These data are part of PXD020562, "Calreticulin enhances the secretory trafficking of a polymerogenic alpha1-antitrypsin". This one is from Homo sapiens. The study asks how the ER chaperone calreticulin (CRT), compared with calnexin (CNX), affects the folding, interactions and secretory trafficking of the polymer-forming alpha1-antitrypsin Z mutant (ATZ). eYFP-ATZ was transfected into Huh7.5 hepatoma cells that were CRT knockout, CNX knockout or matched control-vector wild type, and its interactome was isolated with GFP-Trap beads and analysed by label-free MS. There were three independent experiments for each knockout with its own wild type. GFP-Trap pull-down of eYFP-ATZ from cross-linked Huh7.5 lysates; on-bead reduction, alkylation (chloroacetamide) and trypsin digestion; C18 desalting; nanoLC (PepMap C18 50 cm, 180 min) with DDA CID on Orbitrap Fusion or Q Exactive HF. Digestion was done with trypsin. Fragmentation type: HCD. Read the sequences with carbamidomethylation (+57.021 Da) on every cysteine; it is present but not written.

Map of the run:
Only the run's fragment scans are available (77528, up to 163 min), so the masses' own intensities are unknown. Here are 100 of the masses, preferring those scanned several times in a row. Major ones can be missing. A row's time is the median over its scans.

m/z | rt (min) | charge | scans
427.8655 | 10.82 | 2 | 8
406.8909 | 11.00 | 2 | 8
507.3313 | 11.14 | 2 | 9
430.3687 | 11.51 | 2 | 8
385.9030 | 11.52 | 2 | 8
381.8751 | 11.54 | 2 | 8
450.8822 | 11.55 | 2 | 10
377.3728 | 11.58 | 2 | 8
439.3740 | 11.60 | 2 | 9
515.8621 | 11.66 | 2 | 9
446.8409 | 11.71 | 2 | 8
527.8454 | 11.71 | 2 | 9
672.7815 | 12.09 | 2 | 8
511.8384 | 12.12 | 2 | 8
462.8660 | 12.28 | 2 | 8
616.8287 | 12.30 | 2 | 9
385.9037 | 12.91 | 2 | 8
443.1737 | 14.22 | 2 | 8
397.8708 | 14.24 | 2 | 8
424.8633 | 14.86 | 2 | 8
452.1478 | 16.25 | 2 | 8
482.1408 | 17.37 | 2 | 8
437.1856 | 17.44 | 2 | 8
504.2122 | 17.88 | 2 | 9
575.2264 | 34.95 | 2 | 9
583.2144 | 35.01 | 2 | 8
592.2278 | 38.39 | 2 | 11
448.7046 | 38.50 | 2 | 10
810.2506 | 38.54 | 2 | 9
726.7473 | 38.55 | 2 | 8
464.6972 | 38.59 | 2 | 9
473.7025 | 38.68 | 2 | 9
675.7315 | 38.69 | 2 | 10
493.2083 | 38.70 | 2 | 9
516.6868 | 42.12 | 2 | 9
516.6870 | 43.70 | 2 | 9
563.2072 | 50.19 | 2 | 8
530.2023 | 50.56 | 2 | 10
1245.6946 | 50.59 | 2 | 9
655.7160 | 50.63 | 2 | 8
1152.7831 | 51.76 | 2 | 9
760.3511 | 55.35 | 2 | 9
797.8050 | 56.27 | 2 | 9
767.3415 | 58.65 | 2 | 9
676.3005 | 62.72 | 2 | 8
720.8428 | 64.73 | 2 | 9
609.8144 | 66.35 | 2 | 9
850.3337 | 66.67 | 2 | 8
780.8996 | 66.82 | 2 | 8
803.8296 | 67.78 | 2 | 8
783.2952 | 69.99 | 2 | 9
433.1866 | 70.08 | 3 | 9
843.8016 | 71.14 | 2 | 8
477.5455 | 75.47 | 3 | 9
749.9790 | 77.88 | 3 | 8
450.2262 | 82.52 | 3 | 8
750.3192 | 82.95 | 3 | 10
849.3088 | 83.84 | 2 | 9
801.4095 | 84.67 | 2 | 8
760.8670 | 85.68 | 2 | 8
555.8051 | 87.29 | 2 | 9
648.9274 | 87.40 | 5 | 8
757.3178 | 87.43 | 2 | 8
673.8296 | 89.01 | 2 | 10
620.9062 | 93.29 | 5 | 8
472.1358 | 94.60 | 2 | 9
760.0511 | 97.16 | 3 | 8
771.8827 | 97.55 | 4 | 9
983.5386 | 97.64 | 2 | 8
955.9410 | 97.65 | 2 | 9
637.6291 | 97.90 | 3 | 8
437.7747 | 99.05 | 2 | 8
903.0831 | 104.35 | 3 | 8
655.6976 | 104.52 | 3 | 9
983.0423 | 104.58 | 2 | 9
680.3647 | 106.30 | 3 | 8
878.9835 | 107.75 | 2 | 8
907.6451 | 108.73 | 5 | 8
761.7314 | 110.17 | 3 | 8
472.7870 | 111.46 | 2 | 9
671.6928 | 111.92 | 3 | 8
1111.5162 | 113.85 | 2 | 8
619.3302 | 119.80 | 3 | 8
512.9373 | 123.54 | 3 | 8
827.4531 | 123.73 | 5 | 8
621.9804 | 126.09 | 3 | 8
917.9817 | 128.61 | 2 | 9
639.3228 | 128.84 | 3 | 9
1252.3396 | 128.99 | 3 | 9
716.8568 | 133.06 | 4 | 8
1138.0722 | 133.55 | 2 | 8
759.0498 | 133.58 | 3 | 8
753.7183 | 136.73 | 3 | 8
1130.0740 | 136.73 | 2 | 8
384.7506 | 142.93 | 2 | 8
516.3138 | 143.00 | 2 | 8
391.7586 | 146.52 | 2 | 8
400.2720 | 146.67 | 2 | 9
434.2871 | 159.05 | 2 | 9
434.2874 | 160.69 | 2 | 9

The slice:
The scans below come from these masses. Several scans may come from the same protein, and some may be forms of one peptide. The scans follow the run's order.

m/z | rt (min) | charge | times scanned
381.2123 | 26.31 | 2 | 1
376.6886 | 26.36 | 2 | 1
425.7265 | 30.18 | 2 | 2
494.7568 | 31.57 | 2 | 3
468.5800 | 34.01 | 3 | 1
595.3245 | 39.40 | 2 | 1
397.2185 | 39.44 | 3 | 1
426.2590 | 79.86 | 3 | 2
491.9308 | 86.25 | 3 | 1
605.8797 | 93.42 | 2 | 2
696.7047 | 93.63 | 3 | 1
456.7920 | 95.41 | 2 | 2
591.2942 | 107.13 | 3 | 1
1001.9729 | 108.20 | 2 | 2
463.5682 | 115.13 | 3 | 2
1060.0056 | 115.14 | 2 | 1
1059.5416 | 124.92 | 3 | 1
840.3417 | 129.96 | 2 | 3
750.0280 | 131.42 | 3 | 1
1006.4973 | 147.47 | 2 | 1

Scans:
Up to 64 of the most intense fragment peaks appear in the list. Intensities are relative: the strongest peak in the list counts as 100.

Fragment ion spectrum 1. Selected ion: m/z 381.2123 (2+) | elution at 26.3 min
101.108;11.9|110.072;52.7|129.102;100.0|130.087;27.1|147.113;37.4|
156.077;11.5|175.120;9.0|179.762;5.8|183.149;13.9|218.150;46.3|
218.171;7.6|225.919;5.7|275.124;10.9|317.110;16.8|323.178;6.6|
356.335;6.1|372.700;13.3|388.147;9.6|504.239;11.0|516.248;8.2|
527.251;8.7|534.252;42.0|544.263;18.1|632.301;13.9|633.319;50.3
Call: KVSNDAK
Conf.: 0.98
Source protein: Protein disulfide-isomerase A4 (PDIA4, P13667)
Fragment assignments:
147.113  y(1)
218.150  y(2)
534.252  y(5)
633.319  y(6)
129.102  y(1)-H2O
130.087  y(1)-NH3
527.251  b(5)-NH3
101.108  a(1)
372.700  prec-NH3²⁺
317.110  int SND
388.147  int SNDA

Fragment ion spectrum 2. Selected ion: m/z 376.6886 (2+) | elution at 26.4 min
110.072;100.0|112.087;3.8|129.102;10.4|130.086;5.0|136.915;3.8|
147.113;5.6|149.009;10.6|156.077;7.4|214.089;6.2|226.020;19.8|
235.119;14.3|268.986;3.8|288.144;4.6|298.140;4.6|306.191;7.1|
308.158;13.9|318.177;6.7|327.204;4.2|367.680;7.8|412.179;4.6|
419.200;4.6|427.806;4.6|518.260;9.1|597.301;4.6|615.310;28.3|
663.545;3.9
Call: HPAENGK
Conf.: 0.95
Source protein: Beta-2-microglobulin (B2M, P61769)
Fragment assignments:
147.113  y(1)
318.177  y(3)
518.260  y(5)
615.310  y(6)
308.158  y(6)²⁺
235.119  b(2)
129.102  y(1)-H2O
130.086  y(1)-NH3
597.301  y(6)-H2O
288.144  b(3)-H2O
367.680  prec-H2O²⁺
298.140  int PAE
110.072  imm. H

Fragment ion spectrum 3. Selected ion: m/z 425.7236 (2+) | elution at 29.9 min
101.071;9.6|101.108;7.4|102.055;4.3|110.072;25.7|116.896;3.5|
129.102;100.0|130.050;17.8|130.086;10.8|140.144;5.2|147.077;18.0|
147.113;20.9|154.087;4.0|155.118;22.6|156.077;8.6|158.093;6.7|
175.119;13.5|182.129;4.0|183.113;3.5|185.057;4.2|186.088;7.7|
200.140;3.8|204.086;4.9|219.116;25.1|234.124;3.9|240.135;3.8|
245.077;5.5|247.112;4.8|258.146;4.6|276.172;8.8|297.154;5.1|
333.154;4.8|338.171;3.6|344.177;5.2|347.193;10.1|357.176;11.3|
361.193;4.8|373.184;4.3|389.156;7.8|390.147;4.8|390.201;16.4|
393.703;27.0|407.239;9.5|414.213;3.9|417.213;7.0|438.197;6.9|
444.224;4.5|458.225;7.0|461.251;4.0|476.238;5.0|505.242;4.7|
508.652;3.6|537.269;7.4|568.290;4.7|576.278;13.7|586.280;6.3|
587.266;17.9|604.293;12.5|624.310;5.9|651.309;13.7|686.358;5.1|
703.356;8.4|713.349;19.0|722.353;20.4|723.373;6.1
Call: KANFKDQ
Conf.: 0.99
Source protein: Enoyl-CoA hydratase, mitochondrial (ECHS1, P30084)
Fragment assignments:
147.077  y(1)
390.201  y(3)
537.269  y(4)
651.309  y(5)
722.353  y(6)
200.140  b(2)
461.251  b(4)
130.050  y(1)-NH3
245.077  y(2)-NH3
182.129  b(2)-H2O
183.113  b(2)-NH3
297.154  b(3)-NH3
444.224  b(4)-NH3
686.358  b(6)-H2O
344.177  b(6)-NH3²⁺
101.108  a(1)
417.213  prec-NH3²⁺
333.154  int ANF
505.242  int NFKD
101.071  imm. Q

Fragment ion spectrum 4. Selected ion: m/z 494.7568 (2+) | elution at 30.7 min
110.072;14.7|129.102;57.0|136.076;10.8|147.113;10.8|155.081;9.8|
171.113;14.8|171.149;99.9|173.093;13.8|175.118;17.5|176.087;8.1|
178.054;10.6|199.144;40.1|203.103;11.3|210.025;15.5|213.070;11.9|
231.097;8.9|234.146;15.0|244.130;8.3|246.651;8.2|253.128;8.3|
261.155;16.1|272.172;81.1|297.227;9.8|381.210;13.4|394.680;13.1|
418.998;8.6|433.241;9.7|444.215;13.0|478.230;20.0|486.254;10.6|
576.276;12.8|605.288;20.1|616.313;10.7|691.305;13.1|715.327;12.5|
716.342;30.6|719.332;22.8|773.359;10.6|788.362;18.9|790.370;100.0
Call: VVANGDTANK
Conf.: 0.99
Source protein: Methylthioribose-1-phosphate isomerase (MRI1, Q9BV20)
Fragment assignments:
147.113  y(1)
261.155  y(2)
433.241  y(4)
605.288  y(6)
719.332  y(7)
790.370  y(8)
199.144  b(2)
129.102  y(1)-H2O
244.130  y(2)-NH3
171.149  a(2)

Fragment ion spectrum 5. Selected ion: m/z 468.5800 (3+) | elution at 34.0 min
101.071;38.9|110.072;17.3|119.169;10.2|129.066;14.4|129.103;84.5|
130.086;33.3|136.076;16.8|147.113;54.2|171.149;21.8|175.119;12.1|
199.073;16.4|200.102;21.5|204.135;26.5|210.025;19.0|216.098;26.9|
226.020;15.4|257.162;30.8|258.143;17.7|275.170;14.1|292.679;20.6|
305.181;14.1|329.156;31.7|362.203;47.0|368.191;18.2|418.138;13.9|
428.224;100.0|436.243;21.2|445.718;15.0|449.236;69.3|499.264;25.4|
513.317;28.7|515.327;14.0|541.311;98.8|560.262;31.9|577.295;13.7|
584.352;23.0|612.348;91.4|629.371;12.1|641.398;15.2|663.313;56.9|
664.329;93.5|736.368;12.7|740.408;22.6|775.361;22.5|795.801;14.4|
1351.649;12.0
Call: GRDVIAQSQSGTGK
Conf.: 0.99
Source protein: Eukaryotic initiation factor 4A-III (EIF4A3, P38919)
Fragment assignments:
147.113  y(1)
204.135  y(2)
305.181  y(3)
362.203  y(4)
449.236  y(5)
577.295  y(6)
664.329  y(7)
329.156  b(3)
428.224  b(4)
541.311  b(5)
612.348  b(6)
740.408  b(7)
129.103  y(1)-H2O
130.086  y(1)-NH3
560.262  y(6)-NH3
775.361  y(8)-NH3
513.317  a(5)
584.352  a(6)
200.102  int AQ
216.098  int QS
101.071  imm. Q

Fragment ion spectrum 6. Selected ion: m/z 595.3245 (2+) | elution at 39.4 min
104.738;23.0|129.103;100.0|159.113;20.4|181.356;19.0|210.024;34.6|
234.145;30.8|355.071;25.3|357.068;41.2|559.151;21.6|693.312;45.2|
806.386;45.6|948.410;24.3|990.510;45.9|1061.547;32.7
Call: KAAIISAEGDSK
Conf.: 0.90
Source protein: Prohibitin 1 (PHB1, P35232)
Fragment assignments:
234.145  y(2)
806.386  y(8)
990.510  y(10)
1061.547  y(11)
129.103  y(1)-H2O

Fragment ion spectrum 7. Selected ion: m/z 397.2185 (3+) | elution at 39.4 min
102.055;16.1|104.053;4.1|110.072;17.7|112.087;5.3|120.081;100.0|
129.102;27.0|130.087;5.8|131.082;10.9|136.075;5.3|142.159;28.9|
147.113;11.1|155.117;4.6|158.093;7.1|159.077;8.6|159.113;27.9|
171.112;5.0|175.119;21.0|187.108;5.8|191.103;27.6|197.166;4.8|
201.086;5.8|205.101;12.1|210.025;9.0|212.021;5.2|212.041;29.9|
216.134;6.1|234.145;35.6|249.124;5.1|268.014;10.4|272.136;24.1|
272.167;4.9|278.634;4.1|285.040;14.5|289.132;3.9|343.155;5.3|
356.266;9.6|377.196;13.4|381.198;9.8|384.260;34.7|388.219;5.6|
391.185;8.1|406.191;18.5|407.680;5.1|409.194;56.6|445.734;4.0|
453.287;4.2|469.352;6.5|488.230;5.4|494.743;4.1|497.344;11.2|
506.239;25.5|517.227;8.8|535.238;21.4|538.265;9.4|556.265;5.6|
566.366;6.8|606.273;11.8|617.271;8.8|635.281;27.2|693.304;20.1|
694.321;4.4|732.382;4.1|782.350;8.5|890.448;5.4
Call: KAAIISAEGDSK
Conf.: 0.99
Source protein: Prohibitin 1 (PHB1, P35232)
Fragment assignments:
147.113  y(1)
234.145  y(2)
406.191  y(4)
535.238  y(5)
606.273  y(6)
693.304  y(7)
384.260  b(4)
497.344  b(5)
129.102  y(1)-H2O
130.087  y(1)-NH3
216.134  y(2)-H2O
517.227  y(5)-H2O
566.366  b(6)-H2O
356.266  a(4)
469.352  a(5)
102.055  imm. E

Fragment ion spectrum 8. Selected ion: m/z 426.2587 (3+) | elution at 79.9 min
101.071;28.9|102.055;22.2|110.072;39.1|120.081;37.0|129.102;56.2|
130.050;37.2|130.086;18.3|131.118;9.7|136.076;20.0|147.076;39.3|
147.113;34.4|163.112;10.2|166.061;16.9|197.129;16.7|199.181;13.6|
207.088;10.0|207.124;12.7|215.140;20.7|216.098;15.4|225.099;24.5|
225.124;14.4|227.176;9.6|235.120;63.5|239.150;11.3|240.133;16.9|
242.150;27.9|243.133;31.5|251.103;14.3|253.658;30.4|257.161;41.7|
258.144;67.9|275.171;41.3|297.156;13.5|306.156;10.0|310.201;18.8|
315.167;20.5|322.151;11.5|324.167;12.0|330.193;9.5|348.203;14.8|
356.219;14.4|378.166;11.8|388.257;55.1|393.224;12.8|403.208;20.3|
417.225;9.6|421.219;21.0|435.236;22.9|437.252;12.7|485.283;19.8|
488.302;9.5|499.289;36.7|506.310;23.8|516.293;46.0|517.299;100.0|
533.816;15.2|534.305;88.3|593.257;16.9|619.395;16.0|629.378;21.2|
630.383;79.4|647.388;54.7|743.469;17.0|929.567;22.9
Call: LPHSVLLEIQK
Conf.: 0.99
Source protein: Phosphoserine aminotransferase (PSAT1, Q9Y617)
Fragment assignments:
147.113  y(1)
275.171  y(2)
388.257  y(3)
517.299  y(4)
630.383  y(5)
743.469  y(6)
929.567  y(8)
533.816  y(9)²⁺
348.203  b(3)
435.236  b(4)
534.305  b(5)
647.388  b(6)
129.102  y(1)-H2O
130.086  y(1)-NH3
257.161  y(2)-H2O
258.144  y(2)-NH3
499.289  y(4)-H2O
330.193  b(3)-H2O
417.225  b(4)-H2O
516.293  b(5)-H2O
629.378  b(6)-H2O
506.310  a(5)
619.395  a(6)
199.181  int LL-CO
207.088  int HS-H2O
207.124  int PH-CO
215.140  int LE-CO
225.099  int HS
225.124  int LE-H2O
227.176  int LL
235.120  int PH
242.150  int IQ
243.133  int LE
306.156  int HSV-H2O
322.151  int PHS
324.167  int HSV
356.219  int LLE
421.219  int PHSV
437.252  int HSVL
101.071  imm. Q
102.055  imm. E
110.072  imm. H

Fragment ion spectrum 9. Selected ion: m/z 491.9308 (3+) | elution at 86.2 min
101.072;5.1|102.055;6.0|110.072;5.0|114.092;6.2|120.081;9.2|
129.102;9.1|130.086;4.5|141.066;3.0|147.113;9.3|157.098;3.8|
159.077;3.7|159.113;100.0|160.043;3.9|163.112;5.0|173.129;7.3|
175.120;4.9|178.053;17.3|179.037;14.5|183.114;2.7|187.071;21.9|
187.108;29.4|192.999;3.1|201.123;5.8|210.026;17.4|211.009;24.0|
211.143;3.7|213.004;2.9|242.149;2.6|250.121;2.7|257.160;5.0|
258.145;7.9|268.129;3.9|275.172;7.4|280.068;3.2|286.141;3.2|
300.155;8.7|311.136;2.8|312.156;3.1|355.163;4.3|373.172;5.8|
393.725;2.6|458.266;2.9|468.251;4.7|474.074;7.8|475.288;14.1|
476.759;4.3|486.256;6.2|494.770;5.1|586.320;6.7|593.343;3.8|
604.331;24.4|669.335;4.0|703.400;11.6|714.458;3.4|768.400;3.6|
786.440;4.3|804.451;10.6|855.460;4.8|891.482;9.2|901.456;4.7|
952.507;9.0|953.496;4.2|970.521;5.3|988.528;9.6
Call: SVGELPSTVESLQK
Conf.: 0.99
Source protein: Cytoskeleton-associated protein 4 (CKAP4, Q07065)
Fragment assignments:
147.113  y(1)
275.172  y(2)
475.288  y(4)
604.331  y(5)
703.400  y(6)
804.451  y(7)
891.482  y(8)
988.528  y(9)
494.770  y(9)²⁺
187.108  b(2)
373.172  b(4)
486.256  b(5)
129.102  y(1)-H2O
130.086  y(1)-NH3
257.160  y(2)-H2O
258.145  y(2)-NH3
458.266  y(4)-NH3
586.320  y(5)-H2O
786.440  y(7)-H2O
393.725  y(7)-H2O²⁺
970.521  y(9)-H2O
355.163  b(4)-H2O
468.251  b(5)-H2O
159.113  a(2)
157.098  int VG
159.077  int GE-CO
173.129  int TV-CO
183.114  int TV-H2O
187.071  int GE
201.123  int TV
211.143  int LP
242.149  int LQ
268.129  int VGE-H2O
286.141  int VGE
300.155  int GEL
101.072  imm. Q
102.055  imm. E

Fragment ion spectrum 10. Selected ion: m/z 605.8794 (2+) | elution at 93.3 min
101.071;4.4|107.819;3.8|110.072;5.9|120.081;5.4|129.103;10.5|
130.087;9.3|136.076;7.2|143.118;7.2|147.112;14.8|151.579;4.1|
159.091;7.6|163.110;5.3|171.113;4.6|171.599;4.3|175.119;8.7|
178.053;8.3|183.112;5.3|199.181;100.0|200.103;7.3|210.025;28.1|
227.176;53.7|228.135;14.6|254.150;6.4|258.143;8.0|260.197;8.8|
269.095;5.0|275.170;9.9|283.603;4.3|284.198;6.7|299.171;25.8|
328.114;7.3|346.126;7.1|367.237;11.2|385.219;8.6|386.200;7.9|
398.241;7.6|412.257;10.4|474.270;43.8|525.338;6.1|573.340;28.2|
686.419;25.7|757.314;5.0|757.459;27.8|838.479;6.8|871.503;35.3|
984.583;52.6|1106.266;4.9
Call: IILNALVAQQK
Conf.: 0.99
Source protein: Acyl-CoA:lysophosphatidylglycerol acyltransferase 1 (LPGAT1, Q92604)
Fragment assignments:
147.112  y(1)
275.170  y(2)
474.270  y(4)
573.340  y(5)
686.419  y(6)
757.459  y(7)
871.503  y(8)
984.583  y(9)
227.176  b(2)
525.338  b(5)
129.103  y(1)-H2O
130.087  y(1)-NH3
258.143  y(2)-NH3
385.219  y(3)-H2O
386.200  y(3)-NH3
199.181  a(2)
143.118  int VA-CO
171.113  int VA
200.103  int AQ
228.135  int LN
284.198  int ALV
299.171  int LNA
398.241  int NALV
412.257  int ILNA
101.071  imm. Q

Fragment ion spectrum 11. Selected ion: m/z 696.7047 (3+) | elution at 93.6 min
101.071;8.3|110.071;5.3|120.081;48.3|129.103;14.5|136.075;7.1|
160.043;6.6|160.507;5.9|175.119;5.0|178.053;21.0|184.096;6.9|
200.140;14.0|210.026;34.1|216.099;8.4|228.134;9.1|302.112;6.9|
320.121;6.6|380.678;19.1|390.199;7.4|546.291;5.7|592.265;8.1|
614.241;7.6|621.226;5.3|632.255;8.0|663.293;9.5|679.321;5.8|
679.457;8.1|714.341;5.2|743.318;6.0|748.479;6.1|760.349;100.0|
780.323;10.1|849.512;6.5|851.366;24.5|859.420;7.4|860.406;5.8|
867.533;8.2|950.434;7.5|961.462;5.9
Call: NIKPLLSTFSQVPGSENEK
Conf.: 0.90
Source protein: THO complex subunit 1 (THOC1, Q96FV9)
Fragment assignments:
390.199  y(3)
663.293  y(6)
760.349  y(7)
380.678  y(7)²⁺
859.420  y(8)
228.134  b(2)
679.457  b(6)
867.533  b(8)
129.103  y(1)-H2O
743.318  y(7)-NH3
748.479  b(7)-H2O
849.512  b(8)-H2O
200.140  a(2)
216.099  int SQ
614.241  int PGSENE
101.071  imm. Q
120.081  imm. F

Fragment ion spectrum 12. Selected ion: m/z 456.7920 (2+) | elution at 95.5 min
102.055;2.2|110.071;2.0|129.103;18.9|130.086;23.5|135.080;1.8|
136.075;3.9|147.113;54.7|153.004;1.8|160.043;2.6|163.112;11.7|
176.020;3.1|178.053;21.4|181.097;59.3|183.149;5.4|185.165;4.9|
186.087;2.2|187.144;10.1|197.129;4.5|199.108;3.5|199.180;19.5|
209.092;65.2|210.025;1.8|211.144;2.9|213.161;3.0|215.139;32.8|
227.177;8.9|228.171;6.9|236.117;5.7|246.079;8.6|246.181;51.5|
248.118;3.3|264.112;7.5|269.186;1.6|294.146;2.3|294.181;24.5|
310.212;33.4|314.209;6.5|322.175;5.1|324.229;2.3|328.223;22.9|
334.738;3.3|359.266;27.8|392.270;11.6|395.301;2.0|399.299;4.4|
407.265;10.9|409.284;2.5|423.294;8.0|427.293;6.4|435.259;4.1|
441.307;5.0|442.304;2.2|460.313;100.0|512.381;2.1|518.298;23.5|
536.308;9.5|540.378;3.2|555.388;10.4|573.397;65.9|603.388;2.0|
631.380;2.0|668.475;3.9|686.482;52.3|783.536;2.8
Call: EPLLTLVK
Conf.: 0.99
Source protein: 26S proteasome non-ATPase regulatory subunit 2 (PSMD2, Q13200)
Fragment assignments:
147.113  y(1)
246.181  y(2)
359.266  y(3)
460.313  y(4)
573.397  y(5)
686.482  y(6)
783.536  y(7)
392.270  y(7)²⁺
129.103  y(1)-H2O
130.086  y(1)-NH3
228.171  y(2)-H2O
442.304  y(4)-H2O
555.388  y(5)-H2O
668.475  y(6)-H2O
334.738  y(6)-H2O²⁺
209.092  b(2)-H2O
322.175  b(3)-H2O
435.259  b(4)-H2O
536.308  b(5)-H2O
102.055  a(1)
199.108  a(2)
183.149  int PL-CO
185.165  int LV-CO
187.144  int LT-CO
197.129  int LT-H2O
199.180  int LL-CO
211.144  int PL
213.161  int LV
215.139  int LT
227.177  int LL
310.212  int LLT-H2O
314.209  int TLV
324.229  int PLL
328.223  int LLT
427.293  int LTLV
441.307  int LLTL

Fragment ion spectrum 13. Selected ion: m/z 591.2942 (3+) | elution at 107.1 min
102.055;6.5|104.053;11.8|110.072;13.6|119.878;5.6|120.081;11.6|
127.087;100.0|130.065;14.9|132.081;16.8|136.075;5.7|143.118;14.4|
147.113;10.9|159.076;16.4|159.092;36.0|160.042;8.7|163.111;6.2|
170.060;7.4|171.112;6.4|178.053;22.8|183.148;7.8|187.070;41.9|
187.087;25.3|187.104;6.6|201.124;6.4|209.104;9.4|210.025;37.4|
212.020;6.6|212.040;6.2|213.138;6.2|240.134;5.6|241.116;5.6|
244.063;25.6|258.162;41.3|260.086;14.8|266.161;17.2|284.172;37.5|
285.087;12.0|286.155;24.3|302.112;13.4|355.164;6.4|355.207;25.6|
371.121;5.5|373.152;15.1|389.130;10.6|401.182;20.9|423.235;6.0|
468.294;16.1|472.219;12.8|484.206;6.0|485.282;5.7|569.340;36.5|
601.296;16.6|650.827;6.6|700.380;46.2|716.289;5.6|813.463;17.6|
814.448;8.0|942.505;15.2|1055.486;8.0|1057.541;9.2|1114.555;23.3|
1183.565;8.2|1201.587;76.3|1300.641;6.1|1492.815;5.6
Call: VWDAVSGDELMTLAHK
Conf.: 0.99
Source protein: Serine-threonine kinase receptor-associated protein (STRAP, Q9Y3F4)
Fragment assignments:
147.113  y(1)
284.172  y(2)
355.207  y(3)
468.294  y(4)
569.340  y(5)
700.380  y(6)
813.463  y(7)
942.505  y(8)
1057.541  y(9)
1114.555  y(10)
1201.587  y(11)
601.296  y(11)²⁺
1300.641  y(12)
650.827  y(12)²⁺
286.155  b(2)
401.182  b(3)
472.219  b(4)
266.161  y(2)-H2O
1183.565  y(11)-H2O
258.162  a(2)
143.118  int AV-CO
159.076  int DA-CO
171.112  int AV
187.070  int DA
209.104  int AH
260.086  int SGD
302.112  int WD
373.152  int WDA
389.130  int SGDE
423.235  int TLAH
102.055  imm. E
104.053  imm. M
110.072  imm. H
159.092  imm. W

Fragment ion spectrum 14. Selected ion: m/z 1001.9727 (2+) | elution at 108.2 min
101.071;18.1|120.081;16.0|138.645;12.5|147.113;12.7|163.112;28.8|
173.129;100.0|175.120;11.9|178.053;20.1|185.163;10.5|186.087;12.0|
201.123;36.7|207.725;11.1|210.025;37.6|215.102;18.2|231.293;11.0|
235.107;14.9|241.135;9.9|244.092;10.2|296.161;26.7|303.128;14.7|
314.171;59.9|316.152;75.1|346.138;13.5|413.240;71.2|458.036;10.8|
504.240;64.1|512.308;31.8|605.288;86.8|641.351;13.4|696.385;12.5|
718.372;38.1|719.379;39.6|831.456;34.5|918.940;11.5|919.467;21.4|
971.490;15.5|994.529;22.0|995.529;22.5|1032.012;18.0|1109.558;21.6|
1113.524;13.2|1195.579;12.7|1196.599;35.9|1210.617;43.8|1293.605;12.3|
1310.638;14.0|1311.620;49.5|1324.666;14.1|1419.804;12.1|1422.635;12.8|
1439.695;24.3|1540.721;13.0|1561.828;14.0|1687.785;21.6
Call: TVDFTQDSN(+0.98)YLLTGGQDK
Conf.: 0.90
Source protein: Serine-threonine kinase receptor-associated protein (STRAP, Q9Y3F4)
Fragment assignments:
147.113  y(1)
504.240  y(5)
605.288  y(6)
718.372  y(7)
831.456  y(8)
994.529  y(9)
1109.558  y(10)
1196.599  y(11)
1311.620  y(12)
1540.721  y(14)
1687.785  y(15)
201.123  b(2)
316.152  b(3)
1293.605  y(12)-H2O
1422.635  y(13)-NH3
173.129  a(2)
186.087  int GQ
215.102  int VD
244.092  int QD
101.071  imm. Q
120.081  imm. F
995.529  y(9) isotope

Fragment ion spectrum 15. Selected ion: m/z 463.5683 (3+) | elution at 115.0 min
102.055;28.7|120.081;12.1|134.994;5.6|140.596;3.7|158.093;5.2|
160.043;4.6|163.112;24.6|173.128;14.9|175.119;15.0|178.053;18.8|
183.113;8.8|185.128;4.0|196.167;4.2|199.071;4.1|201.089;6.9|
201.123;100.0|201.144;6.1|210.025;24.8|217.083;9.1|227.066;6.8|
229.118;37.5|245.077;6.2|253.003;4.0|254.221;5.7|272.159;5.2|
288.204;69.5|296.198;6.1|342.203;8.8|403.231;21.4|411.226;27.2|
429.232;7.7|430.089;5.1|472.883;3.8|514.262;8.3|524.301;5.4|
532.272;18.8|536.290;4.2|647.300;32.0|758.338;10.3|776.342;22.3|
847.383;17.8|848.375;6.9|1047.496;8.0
Call: DIISIAEDEDLR
Conf.: 0.99
Source protein: X-ray repair cross-complementing protein 6 (XRCC6, P12956)
Fragment assignments:
175.119  y(1)
288.204  y(2)
403.231  y(3)
532.272  y(4)
647.300  y(5)
776.342  y(6)
847.383  y(7)
1047.496  y(9)
229.118  b(2)
342.203  b(3)
429.232  b(4)
158.093  y(1)-NH3
514.262  y(4)-H2O
758.338  y(6)-H2O
411.226  b(4)-H2O
201.123  a(2)
185.128  int IA
201.089  int AE
217.083  int ED-CO
227.066  int ED-H2O
245.077  int ED
272.159  int SIA
102.055  imm. E

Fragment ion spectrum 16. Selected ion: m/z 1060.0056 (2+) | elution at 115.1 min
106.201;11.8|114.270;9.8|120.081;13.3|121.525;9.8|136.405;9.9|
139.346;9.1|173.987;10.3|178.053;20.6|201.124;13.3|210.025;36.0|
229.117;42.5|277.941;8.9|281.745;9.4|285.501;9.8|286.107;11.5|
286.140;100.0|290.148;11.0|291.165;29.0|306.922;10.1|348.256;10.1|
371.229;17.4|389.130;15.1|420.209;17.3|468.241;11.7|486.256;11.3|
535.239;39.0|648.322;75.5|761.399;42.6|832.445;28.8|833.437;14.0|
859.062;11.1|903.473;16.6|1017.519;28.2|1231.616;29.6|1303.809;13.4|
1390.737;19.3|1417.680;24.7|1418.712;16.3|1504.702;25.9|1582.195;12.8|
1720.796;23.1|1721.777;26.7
Call: DLGLSESGEDVNAAILDESGK
Conf.: 0.99
Source protein: Protein disulfide-isomerase A4 (PDIA4, P13667)
Fragment assignments:
291.165  y(3)
420.209  y(4)
535.239  y(5)
648.322  y(6)
761.399  y(7)
832.445  y(8)
903.473  y(9)
1017.519  y(10)
1231.616  y(12)
1417.680  y(14)
1504.702  y(15)
1720.796  y(17)
229.117  b(2)
286.140  b(3)
486.256  b(5)
468.241  b(5)-H2O
201.124  a(2)
371.229  int LGLS
389.130  int SGED

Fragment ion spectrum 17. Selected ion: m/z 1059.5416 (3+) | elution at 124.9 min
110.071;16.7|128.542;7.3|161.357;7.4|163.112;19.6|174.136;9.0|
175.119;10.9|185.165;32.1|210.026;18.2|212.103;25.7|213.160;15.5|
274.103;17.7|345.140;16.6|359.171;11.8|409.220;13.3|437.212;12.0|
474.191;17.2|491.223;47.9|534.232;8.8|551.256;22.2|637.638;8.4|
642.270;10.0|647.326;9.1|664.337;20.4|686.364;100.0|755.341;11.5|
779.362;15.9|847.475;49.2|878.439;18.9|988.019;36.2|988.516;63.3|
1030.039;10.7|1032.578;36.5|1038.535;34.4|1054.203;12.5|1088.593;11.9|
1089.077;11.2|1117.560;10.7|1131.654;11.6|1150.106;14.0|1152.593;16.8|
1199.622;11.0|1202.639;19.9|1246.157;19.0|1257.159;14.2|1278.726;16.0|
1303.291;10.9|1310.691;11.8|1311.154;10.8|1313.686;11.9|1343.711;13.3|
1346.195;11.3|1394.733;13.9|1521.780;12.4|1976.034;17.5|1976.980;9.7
Call: IVSGEAESVEVTPEN(+0.98)LQDFVGKPVFTVER
Conf.: 0.50
Lower-ranked matches: IVSGEAESVEVTPENLQ(+0.98)DFVGKPVFTVER (prob. 0.10); none of these (prob. 0.40)
The site of the modification is ambiguous.
Source protein: Lon protease homolog, mitochondrial (LONP1, P36776), if the peptide is right
Fragment assignments, assuming the first:
175.119  y(1)
847.475  y(7)
1032.578  y(9)
1131.654  y(10)
1278.726  y(11)
1521.780  y(13)
1976.034  y(17)
988.516  y(17)²⁺
1088.593  y(19)²⁺
1202.639  y(21)²⁺
1246.157  y(22)²⁺
1310.691  y(23)²⁺
1346.195  y(24)²⁺
213.160  b(2)
1030.039  y(18)-H2O²⁺
185.165  a(2)
274.103  int SGE
345.140  int SGEA

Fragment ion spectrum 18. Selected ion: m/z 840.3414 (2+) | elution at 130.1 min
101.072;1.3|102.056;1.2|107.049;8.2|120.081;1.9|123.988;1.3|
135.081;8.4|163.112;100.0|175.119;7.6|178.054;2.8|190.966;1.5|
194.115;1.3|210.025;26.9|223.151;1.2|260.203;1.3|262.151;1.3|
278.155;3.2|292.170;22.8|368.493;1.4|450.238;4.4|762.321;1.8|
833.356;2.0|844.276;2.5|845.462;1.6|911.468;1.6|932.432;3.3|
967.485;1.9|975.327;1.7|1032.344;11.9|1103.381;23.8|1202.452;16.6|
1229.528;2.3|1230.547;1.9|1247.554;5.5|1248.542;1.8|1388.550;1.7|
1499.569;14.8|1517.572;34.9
Call: not identified

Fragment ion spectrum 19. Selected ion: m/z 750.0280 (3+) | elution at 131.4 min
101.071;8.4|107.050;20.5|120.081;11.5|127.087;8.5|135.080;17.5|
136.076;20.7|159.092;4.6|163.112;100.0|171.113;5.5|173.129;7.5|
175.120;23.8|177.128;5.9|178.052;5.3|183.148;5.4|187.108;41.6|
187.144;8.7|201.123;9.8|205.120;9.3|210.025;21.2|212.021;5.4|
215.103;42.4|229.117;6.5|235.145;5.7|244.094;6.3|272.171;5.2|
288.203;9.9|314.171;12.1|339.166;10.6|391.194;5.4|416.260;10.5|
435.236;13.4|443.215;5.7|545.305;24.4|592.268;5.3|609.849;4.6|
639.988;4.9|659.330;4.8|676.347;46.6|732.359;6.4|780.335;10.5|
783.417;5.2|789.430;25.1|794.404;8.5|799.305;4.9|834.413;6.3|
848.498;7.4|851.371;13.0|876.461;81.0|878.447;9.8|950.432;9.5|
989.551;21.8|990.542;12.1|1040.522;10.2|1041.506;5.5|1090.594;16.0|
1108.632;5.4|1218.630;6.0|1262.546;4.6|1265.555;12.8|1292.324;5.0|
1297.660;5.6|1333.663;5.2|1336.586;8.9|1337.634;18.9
Call: DVVENGETADQTLSLMEQLR
Conf.: 0.99
Source protein: Glutamine--tRNA ligase (QARS1, P47897)
Fragment assignments:
175.120  y(1)
288.203  y(2)
416.260  y(3)
545.305  y(4)
676.347  y(5)
789.430  y(6)
876.461  y(7)
989.551  y(8)
1090.594  y(9)
1333.663  y(11)
215.103  b(2)
314.171  b(3)
443.215  b(4)
187.108  a(2)
173.129  int LS-CO
201.123  int LS
229.117  int VE
244.094  int EN
101.071  imm. Q

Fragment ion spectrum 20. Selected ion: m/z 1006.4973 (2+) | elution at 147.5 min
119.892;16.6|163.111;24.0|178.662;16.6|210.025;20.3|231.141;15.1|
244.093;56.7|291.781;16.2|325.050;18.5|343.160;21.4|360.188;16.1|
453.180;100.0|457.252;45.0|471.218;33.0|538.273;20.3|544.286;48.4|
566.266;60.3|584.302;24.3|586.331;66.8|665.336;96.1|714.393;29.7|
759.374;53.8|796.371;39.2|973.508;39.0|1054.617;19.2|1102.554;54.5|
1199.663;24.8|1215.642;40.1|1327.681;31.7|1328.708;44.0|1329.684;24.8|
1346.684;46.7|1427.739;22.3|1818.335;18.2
Call: unassigned

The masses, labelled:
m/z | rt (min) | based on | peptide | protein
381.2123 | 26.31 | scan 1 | KVSNDAK | PDIA4
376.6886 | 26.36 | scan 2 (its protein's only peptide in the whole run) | HPAENGK | B2M (rests on one peptide)
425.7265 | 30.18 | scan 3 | KANFKDQ | ECHS1
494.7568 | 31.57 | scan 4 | VVANGDTANK | MRI1
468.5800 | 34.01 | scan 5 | GRDVIAQSQSGTGK | EIF4A3
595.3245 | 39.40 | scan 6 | KAAIISAEGDSK | PHB1
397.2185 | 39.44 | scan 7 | KAAIISAEGDSK | PHB1
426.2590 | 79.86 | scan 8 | LPHSVLLEIQK | PSAT1
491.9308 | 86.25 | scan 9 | SVGELPSTVESLQK | CKAP4
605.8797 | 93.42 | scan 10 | IILNALVAQQK | LPGAT1
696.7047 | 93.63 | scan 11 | NIKPLLSTFSQVPGSENEK | THOC1
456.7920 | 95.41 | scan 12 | EPLLTLVK | PSMD2
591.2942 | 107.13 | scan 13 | VWDAVSGDELMTLAHK | STRAP
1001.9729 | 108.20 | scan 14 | TVDFTQDSN(+0.98)YLLTGGQDK | STRAP
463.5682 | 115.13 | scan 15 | DIISIAEDEDLR | XRCC6
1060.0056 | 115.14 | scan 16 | DLGLSESGEDVNAAILDESGK | PDIA4
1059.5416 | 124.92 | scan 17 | IVSGEAESVEVTPEN(+0.98)LQDFVGKPVFTVER (only a guess) | LONP1, if the peptide is right
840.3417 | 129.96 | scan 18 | unknown | -
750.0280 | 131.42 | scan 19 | DVVENGETADQTLSLMEQLR | QARS1
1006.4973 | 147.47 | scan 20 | unknown | -

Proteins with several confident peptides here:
- Scans 1 and 16: 2 peptides of Protein disulfide-isomerase A4 (PDIA4, P13667). These scans cover residues 401-407 and 464-484 of its 645 residues.
- Scans 13 and 14: 2 peptides of Serine-threonine kinase receptor-associated protein (STRAP, Q9Y3F4). These scans cover residues 85-100 and 105-122 of its 350 residues.